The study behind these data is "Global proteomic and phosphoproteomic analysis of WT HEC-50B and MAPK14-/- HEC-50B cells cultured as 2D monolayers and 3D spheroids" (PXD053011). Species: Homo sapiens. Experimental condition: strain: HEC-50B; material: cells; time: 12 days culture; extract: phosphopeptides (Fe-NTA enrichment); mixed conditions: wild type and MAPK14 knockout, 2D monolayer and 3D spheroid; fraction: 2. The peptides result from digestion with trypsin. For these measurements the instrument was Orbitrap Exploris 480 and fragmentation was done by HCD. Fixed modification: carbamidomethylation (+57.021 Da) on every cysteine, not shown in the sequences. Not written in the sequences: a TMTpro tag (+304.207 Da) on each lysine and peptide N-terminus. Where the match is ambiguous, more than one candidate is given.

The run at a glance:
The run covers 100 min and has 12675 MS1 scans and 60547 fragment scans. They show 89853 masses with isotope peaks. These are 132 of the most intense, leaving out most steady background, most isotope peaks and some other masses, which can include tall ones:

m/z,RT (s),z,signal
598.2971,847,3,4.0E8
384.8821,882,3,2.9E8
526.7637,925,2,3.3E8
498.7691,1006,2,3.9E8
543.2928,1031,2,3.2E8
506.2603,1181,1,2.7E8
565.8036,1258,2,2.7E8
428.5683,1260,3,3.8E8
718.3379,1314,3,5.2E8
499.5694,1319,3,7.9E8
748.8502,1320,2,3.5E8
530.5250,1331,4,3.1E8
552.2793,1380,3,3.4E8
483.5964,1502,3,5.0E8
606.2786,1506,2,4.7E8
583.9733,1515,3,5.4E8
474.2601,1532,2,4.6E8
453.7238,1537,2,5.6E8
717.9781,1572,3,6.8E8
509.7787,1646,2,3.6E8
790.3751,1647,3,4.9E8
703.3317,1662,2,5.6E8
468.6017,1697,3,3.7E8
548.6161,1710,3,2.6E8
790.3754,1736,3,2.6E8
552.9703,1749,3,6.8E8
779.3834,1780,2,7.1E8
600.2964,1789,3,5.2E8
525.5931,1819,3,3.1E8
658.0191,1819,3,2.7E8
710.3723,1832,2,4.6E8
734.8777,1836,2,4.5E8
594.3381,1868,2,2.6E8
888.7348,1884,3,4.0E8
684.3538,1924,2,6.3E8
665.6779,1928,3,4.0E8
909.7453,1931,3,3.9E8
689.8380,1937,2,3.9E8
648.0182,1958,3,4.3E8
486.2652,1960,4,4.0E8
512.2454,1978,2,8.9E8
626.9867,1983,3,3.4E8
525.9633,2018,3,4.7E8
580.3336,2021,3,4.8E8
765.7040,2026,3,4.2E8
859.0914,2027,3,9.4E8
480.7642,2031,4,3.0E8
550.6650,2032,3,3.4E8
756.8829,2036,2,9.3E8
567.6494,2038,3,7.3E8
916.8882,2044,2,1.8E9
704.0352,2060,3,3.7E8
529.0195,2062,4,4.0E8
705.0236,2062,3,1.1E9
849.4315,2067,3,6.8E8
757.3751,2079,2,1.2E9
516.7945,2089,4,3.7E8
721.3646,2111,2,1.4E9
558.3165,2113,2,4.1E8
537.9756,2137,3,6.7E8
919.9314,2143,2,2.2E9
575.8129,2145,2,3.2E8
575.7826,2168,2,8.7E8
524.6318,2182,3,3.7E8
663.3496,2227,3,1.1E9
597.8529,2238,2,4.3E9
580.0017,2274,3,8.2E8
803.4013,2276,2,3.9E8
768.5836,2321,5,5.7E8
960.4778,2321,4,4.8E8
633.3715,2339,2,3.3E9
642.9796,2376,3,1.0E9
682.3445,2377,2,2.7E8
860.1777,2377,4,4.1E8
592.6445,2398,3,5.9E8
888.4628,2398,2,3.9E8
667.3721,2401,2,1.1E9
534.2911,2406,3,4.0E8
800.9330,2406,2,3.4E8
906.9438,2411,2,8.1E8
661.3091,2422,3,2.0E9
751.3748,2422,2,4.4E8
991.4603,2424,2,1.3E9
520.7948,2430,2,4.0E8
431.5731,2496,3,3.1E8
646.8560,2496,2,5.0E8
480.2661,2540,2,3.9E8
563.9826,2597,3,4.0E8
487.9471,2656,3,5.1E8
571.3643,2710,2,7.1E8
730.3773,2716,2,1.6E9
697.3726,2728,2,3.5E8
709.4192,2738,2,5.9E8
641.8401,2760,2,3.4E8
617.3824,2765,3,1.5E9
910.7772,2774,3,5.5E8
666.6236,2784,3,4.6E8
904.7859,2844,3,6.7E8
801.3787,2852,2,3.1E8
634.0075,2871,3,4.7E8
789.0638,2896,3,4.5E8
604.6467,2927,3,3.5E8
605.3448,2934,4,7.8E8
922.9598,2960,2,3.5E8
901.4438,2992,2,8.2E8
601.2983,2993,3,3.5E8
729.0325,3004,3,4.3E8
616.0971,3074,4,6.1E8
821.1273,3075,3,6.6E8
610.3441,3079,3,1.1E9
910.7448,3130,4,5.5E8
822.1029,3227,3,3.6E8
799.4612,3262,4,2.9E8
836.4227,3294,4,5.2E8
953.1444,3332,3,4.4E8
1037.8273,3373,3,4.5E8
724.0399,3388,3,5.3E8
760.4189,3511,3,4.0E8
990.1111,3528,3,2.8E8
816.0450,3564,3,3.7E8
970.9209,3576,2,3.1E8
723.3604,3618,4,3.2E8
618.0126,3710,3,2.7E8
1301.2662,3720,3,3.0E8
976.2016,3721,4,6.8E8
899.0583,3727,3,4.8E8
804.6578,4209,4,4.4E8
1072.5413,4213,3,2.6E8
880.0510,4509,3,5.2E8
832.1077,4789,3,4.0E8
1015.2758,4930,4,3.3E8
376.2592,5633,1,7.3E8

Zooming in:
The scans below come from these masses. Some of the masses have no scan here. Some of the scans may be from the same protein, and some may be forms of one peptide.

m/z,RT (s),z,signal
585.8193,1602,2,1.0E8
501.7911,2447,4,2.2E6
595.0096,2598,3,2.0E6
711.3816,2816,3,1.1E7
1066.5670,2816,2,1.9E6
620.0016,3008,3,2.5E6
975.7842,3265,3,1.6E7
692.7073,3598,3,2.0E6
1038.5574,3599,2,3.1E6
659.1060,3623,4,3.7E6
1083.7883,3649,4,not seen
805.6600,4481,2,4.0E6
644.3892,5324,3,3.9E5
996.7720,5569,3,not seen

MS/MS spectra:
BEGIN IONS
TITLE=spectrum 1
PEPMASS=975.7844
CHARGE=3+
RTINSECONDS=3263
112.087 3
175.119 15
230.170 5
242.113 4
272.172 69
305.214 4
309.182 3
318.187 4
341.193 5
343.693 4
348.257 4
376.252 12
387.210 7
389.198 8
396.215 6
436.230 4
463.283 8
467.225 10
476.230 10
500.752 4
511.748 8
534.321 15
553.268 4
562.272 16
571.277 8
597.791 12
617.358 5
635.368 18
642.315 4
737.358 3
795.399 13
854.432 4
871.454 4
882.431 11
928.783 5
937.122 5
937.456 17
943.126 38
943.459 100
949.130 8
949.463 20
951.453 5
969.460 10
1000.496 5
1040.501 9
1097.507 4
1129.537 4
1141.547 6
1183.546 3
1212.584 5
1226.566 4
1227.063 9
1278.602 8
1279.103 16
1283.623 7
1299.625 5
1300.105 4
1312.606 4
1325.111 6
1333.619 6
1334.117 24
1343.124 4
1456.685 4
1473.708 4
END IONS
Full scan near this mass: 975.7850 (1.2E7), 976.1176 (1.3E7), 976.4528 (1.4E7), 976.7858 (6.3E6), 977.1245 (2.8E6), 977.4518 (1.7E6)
Possible peptides:
* ASATCSSATAAASSGLEEWTSRS(+79.97)PR (prob. 0.98)
Labelled peaks: 175.119 [y1], 272.172 [y2], 376.252 [b1], 463.283 [b2], 534.321 [b3], 635.368 [b4], 795.399 [b5], 882.431 [b6], 969.460 [b7], 1040.501 [b8], 1141.547 [b9], 1212.584 [b10], 1283.623 [b11], 341.193 [y3-H3PO4], 871.454 [y7-H3PO4], 436.230 [y7-H3PO4^2], 1000.496 [y8-H3PO4], 500.752 [y8-H3PO4^2], 1129.537 [y9-H3PO4], 1473.708 [y13-H3PO4], 737.358 [y13-H3PO4^2], 1226.566 [y24-H3PO4^2], 617.358 [b4-H2O], 951.453 [b7-H2O], 1278.602 [b23-H3PO4^2], 348.257 [a1], 854.432 [a6], 943.126 [prec-H3PO4^3], 112.087 [imm(R-NH3)], 305.214 [tag ion], 943.459 [prec-H3PO4^3 13C], 1227.063 [y24-H3PO4^2 13C], 1279.103 [b23-H3PO4^2 13C]

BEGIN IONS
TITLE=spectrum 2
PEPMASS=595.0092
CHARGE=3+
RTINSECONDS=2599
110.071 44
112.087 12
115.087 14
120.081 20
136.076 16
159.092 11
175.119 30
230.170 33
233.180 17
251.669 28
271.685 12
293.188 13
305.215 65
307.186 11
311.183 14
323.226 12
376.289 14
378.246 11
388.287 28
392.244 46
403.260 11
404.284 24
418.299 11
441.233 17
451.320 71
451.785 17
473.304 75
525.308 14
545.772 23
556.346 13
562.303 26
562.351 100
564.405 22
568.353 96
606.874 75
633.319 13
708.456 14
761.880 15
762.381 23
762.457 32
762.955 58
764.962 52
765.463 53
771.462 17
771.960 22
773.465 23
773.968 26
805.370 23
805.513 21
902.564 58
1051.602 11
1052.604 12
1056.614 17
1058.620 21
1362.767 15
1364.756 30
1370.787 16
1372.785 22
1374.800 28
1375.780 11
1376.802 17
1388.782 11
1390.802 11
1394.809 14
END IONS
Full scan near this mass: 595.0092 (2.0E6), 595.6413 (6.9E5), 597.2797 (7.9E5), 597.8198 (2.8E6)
Possible peptides:
* VS(+79.97)PGRPPGSIK (prob. 0.99)
Labelled peaks: 451.320 [y1], 564.405 [y2], 708.456 [y4], 805.513 [y5], 403.260 [y5^2], 902.564 [y6], 451.785 [y6^2], 606.874 [y9^2], 404.284 [b1], 441.233 [b5^2], 473.304 [b2-H3PO4], 392.244 [b5-H3PO4^2], 376.289 [a1], 562.351 [prec-H3PO4^3], 311.183 [internal PGR], 112.087 [imm(R-NH3)], 305.215 [tag ion]

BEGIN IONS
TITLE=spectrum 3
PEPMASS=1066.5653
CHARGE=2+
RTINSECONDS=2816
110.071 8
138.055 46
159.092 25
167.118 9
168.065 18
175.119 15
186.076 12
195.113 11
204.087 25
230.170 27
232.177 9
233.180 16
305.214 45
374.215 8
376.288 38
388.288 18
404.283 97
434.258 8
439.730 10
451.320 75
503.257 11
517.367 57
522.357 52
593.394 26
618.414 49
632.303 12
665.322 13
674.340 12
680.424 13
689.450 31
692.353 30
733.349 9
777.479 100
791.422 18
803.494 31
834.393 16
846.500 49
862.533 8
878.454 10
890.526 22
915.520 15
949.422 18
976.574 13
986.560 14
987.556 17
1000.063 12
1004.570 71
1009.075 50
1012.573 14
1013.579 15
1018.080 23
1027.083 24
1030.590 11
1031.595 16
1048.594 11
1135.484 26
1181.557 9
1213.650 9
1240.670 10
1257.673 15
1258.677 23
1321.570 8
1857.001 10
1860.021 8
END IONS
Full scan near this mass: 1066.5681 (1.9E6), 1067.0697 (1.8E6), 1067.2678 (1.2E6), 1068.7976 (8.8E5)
Possible peptides:
* VLTANSNPSS(+79.97)PSAAK (prob. 0.85)
* VLTANSNPS(+79.97)SPSAAK (prob. 0.10)
These differ only in where the modification sits.
Labelled peaks for the first candidate: 451.320 [y1], 522.357 [y2], 593.394 [y3], 680.424 [y4], 777.479 [y5], 665.322 [y10^2], 404.283 [b1], 517.367 [b2], 618.414 [b3], 689.450 [b4], 803.494 [b5], 890.526 [b6], 1004.570 [b7], 846.500 [y6-H3PO4], 1030.590 [y8-H3PO4], 986.560 [b7-H2O], 1257.673 [b10-H3PO4], 376.288 [a1], 862.533 [a6], 976.574 [a7], 305.214 [tag ion], 987.556 [b7-H2O 13C]

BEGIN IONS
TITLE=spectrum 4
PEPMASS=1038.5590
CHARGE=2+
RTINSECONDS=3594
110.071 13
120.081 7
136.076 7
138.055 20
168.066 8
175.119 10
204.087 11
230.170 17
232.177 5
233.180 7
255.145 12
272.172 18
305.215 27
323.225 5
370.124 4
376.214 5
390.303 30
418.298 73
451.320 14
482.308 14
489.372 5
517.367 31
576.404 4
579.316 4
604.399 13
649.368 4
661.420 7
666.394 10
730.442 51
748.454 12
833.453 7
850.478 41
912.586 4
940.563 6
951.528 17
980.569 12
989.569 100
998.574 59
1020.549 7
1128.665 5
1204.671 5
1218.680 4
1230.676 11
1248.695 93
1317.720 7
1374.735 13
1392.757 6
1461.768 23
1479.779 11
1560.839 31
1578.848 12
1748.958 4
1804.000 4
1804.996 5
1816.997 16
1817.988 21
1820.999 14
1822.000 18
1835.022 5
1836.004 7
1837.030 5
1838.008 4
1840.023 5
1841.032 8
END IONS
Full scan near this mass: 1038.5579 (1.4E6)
Possible peptides:
* IVSGS(+79.97)PISTPSPSPLPR (prob. 0.80)
* IVSGSPIS(+79.97)TPSPSPLPR (prob. 0.20)
These differ only in where the modification sits.
Labelled peaks for the first candidate: 175.119 [y1], 272.172 [y2], 482.308 [y4], 666.394 [y6], 850.478 [y8], 951.528 [y9], 1248.695 [y12], 418.298 [b1], 517.367 [b2], 604.399 [b3], 661.420 [b4], 255.145 [y2-NH3], 649.368 [y6-NH3], 833.453 [y8-NH3], 1230.676 [y12-H2O], 1317.720 [y13-H3PO4], 1374.735 [y14-H3PO4], 1461.768 [y15-H3PO4], 1560.839 [y16-H3PO4], 730.442 [b5-H3PO4], 1020.549 [b7-H2O], 1128.665 [b9-H3PO4], 390.303 [a1], 489.372 [a2], 576.404 [a3], 989.569 [prec-H3PO4^2], 579.316 [internal PSPSPL], 305.215 [tag ion]

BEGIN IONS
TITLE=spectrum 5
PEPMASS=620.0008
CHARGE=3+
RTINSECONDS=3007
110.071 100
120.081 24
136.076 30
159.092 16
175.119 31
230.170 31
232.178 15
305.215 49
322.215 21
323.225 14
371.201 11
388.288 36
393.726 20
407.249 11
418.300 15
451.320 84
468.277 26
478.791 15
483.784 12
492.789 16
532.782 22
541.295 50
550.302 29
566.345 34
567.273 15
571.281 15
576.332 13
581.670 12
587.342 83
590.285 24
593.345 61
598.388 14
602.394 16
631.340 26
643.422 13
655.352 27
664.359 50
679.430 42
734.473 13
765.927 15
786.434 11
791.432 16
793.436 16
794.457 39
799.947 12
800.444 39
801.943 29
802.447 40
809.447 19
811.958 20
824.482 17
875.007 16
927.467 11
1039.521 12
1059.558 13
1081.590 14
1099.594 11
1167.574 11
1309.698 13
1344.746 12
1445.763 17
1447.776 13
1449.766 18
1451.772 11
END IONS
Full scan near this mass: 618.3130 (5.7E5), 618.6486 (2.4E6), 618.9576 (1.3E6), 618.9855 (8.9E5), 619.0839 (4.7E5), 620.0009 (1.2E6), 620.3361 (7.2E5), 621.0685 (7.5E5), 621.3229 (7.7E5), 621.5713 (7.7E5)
Possible peptides:
* IRS(+79.97)WHDIDK (prob. 0.99)
Labelled peaks: 451.320 [y1], 566.345 [y2], 679.430 [y3], 794.457 [y4], 418.300 [b1], 371.201 [b3^2], 927.467 [b4], 590.285 [b6^2], 1099.594 [y6-H2O], 550.302 [y6-H2O^2], 643.422 [b3-H3PO4], 322.215 [b3-H3PO4^2], 483.784 [b5-H3PO4^2], 1081.590 [b6-H3PO4], 541.295 [b6-H3PO4^2], 1309.698 [b8-H3PO4], 655.352 [b8-H3PO4^2], 587.342 [prec-H3PO4^3], 110.071 [imm(H)], 159.092 [imm(W)], 305.215 [tag ion]

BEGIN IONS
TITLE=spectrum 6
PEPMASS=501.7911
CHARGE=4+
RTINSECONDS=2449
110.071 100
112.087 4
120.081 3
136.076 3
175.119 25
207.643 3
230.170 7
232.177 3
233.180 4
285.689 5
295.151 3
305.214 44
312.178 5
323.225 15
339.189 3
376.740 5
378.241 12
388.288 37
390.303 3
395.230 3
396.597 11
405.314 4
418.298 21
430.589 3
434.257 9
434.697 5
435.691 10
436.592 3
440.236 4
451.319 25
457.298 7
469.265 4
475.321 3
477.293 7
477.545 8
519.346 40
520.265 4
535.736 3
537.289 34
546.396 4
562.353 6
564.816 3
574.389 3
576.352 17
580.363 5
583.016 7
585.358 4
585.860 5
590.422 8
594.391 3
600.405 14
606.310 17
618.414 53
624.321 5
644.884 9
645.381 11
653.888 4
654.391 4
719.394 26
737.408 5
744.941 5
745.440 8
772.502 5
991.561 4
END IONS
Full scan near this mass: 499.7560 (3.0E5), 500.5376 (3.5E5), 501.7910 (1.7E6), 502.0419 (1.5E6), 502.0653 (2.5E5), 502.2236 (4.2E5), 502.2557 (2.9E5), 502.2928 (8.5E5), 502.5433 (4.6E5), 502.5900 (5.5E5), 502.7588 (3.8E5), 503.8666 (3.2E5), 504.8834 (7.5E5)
Possible peptides:
* ITVHKIS(+79.97)PQHR (prob. 0.99)
Labelled peaks: 175.119 [y1], 312.178 [y2], 440.236 [y3], 537.289 [y4], 418.298 [b1], 519.346 [b2], 618.414 [b3], 378.241 [b4^2], 594.391 [b5^2], 396.597 [b5^3], 295.151 [y2-NH3], 520.265 [y4-NH3], 606.310 [y5-H3PO4], 719.394 [y6-H3PO4], 576.352 [y7-H3PO4^2], 644.884 [y8-H3PO4^2], 744.941 [y10-H3PO4^2], 600.405 [b3-H2O], 390.303 [a1], 590.422 [a3], 477.293 [prec-H3PO4^4], 546.396 [internal KI], 110.071 [imm(H)], 112.087 [imm(R-NH3)], 305.214 [tag ion], 477.545 [prec-H3PO4^4 13C], 645.381 [y8-H3PO4^2 13C], 745.440 [y10-H3PO4^2 13C]

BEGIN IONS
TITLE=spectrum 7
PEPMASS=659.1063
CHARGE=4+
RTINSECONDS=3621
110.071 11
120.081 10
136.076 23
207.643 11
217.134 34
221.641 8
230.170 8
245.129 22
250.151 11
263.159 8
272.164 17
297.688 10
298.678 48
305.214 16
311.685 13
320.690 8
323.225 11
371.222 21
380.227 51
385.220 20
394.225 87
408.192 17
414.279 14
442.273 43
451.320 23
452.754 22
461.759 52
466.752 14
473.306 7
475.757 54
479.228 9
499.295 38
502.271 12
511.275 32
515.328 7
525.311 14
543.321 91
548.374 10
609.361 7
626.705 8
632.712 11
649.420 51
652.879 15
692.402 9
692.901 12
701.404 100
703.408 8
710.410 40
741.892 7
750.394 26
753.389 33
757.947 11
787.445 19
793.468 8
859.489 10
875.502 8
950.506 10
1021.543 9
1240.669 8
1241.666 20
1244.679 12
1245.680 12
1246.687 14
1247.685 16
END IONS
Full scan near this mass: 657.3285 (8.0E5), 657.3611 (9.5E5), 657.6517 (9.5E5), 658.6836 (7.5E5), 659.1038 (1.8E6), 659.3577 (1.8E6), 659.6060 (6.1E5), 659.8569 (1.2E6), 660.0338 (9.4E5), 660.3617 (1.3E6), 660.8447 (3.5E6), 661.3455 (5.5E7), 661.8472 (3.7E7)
Possible peptides:
* HTPFYALPSSLERT(+79.97)PTK (prob. 0.60)
* HTPFYALPSS(+79.97)LERTPTK (prob. 0.35)
These differ only in where the modification sits.
Labelled peaks for the first candidate: 451.320 [y1], 649.420 [y3], 750.394 [y10^2], 442.273 [b1], 221.641 [b1^2], 543.321 [b2], 272.164 [b2^2], 320.690 [b3^2], 787.445 [b4], 394.225 [b4^2], 950.506 [b5], 475.757 [b5^2], 1021.543 [b6], 511.275 [b6^2], 609.361 [y8-H3PO4^2], 652.879 [y9-H3PO4^2], 701.404 [y10-H3PO4^2], 757.947 [y11-H3PO4^2], 793.468 [y12-H3PO4^2], 525.311 [b2-H2O], 263.159 [b2-H2O^2], 311.685 [b3-H2O^2], 385.220 [b4-H2O^2], 466.752 [b5-H2O^2], 502.271 [b6-H2O^2], 414.279 [a1], 515.328 [a2], 217.134 [internal PF-CO], 245.129 [internal PF], 408.192 [internal PFY], 479.228 [internal PFYA], 110.071 [imm(H)], 120.081 [imm(F)], 136.076 [imm(Y)], 305.214 [tag ion]

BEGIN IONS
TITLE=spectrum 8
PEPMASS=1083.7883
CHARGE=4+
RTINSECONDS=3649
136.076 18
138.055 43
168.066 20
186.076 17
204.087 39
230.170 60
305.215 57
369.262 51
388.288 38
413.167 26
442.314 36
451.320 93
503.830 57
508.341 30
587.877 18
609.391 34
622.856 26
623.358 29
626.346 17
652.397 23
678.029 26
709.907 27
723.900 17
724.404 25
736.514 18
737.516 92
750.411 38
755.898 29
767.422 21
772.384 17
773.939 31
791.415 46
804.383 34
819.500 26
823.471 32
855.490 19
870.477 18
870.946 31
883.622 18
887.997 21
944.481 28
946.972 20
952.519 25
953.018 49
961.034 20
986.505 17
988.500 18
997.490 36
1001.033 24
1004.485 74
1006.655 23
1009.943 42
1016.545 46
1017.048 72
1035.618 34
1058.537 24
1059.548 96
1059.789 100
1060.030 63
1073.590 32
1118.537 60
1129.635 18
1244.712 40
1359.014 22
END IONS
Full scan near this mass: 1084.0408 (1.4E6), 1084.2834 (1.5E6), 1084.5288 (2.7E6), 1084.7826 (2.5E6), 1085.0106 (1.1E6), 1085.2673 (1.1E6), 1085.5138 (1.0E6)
Possible peptides:
* KDIDHETVVEEQIIGENS(+79.97)PPDYSEYM(+15.99)TGK (prob. 0.55)
* KDIDHETVVEEQIIGENSPPDYSEY(+79.97)M(+15.99)TGK (prob. 0.15)
* KDIDHETVVEEQIIGENSPPDY(+79.97)SEYM(+15.99)TGK (prob. 0.15)
These differ only in where the modification sits.
Labelled peaks for the first candidate: 451.320 [y1], 508.341 [y2], 609.391 [y3], 804.383 [y11^2], 737.516 [b1], 369.262 [b1^2], 724.404 [b7^2], 773.939 [b8^2], 823.471 [b9^2], 887.997 [b10^2], 952.519 [b11^2], 1016.545 [b12^2], 678.029 [b12^3], 1129.635 [b14^2], 855.490 [y5-CH4SO], 1118.537 [y7-NH3], 772.384 [y11-CH4SO^2], 136.076 [imm(Y)], 305.215 [tag ion], 953.018 [b11^2 13C], 1017.048 [b12^2 13C]

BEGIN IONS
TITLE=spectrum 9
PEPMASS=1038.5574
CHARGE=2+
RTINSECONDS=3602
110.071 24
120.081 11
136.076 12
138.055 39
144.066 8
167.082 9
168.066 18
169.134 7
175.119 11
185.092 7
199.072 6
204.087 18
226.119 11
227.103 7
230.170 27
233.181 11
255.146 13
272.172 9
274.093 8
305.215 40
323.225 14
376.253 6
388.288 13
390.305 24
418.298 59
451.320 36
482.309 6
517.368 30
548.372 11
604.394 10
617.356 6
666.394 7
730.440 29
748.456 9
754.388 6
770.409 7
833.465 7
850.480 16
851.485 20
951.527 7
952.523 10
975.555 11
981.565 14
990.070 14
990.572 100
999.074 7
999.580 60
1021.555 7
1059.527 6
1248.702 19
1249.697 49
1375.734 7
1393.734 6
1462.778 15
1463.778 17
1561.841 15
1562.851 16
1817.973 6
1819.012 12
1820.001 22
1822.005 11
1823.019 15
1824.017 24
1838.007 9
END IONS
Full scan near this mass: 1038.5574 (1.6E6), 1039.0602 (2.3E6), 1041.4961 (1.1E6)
Possible peptides:
* IVSGS(+79.97)PISTPSPSPLPR (prob. 0.90)
* IVSGSPIS(+79.97)TPSPSPLPR (prob. 0.10)
These differ only in where the modification sits.
Labelled peaks for the first candidate: 175.119 [y1], 272.172 [y2], 482.309 [y4], 666.394 [y6], 850.480 [y8], 951.527 [y9], 1248.702 [y12], 418.298 [b1], 517.368 [b2], 604.394 [b3], 255.146 [y2-NH3], 730.440 [b5-H3PO4], 390.305 [a1], 305.215 [tag ion]

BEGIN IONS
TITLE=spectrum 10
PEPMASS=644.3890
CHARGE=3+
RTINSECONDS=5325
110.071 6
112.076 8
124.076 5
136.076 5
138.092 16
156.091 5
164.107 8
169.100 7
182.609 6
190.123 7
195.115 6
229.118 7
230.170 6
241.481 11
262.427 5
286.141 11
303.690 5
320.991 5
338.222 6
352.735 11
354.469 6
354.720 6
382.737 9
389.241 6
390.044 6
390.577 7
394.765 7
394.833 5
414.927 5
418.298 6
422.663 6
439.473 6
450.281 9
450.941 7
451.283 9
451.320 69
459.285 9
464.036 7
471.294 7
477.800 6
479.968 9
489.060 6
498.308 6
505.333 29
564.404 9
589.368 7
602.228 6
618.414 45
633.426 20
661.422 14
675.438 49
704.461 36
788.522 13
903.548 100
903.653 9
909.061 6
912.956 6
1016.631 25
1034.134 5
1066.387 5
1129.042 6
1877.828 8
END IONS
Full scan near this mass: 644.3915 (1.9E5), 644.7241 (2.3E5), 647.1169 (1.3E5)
Possible peptides:
* SLLGLDLLAS(+79.97)LK (prob. 0.99)
Labelled peaks: 451.320 [y1], 564.404 [y2], 505.333 [b2], 618.414 [b3], 675.438 [b4], 788.522 [b5], 903.548 [b6], 1016.631 [b7], 633.426 [y3-H3PO4], 704.461 [y4-H3PO4], 352.735 [y4-H3PO4^2], 229.118 [internal LD], 286.141 [internal GLD]

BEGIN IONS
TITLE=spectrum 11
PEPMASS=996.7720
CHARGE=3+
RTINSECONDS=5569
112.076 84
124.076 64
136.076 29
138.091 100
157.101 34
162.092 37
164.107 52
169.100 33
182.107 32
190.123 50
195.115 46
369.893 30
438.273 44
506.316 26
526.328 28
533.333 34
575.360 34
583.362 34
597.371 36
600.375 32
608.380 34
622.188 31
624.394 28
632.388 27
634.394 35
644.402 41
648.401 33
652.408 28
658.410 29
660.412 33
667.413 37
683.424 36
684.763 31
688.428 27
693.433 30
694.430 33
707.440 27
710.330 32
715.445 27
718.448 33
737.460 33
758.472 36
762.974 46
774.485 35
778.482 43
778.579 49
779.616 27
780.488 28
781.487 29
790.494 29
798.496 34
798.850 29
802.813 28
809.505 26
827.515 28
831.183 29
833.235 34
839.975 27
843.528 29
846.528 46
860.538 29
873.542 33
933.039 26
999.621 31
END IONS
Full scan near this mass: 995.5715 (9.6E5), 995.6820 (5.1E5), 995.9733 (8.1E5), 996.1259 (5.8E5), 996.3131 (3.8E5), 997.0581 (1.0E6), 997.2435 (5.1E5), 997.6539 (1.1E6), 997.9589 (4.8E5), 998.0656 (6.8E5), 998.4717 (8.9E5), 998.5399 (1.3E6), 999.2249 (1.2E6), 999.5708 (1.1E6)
Possible peptides: unassigned

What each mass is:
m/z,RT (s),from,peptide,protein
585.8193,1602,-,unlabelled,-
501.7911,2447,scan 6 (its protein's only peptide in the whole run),ITVHKIS(+79.97)PQHR,RMDN2 (rests on one peptide)
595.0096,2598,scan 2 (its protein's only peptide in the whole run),VS(+79.97)PGRPPGSIK,C5orf24 (rests on one peptide)
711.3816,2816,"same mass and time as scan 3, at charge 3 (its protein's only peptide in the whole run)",VLTANSNPSS(+79.97)PSAAK (site uncertain),MRGBP (rests on one peptide)
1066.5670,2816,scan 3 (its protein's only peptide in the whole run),VLTANSNPSS(+79.97)PSAAK (site uncertain),MRGBP (rests on one peptide)
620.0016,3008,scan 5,IRS(+79.97)WHDIDK,SEC23A
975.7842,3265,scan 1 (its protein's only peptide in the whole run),ASATCSSATAAASSGLEEWTSRS(+79.97)PR,OTUD5 (rests on one peptide)
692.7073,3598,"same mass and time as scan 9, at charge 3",IVSGS(+79.97)PISTPSPSPLPR (site uncertain),YEATS2
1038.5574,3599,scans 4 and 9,IVSGS(+79.97)PISTPSPSPLPR (site uncertain),YEATS2
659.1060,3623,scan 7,HTPFYALPSSLERT(+79.97)PTK (site uncertain),YEATS2
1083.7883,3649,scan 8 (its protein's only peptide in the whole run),KDIDHETVVEEQIIGENS(+79.97)PPDYSEYM(+15.99)TGK (site uncertain),YY1 (rests on one peptide)
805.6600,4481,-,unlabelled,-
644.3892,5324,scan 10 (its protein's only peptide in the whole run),SLLGLDLLAS(+79.97)LK,DHX38 (rests on one peptide)
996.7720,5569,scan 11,unlabelled,-

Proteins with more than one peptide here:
- Scans 4, 7 and 9: 2 peptides of YEATS domain-containing protein 2 (YEATS2, Q9ULM3). These scans cover residues 394-410 and 461-477 of its 1422 residues.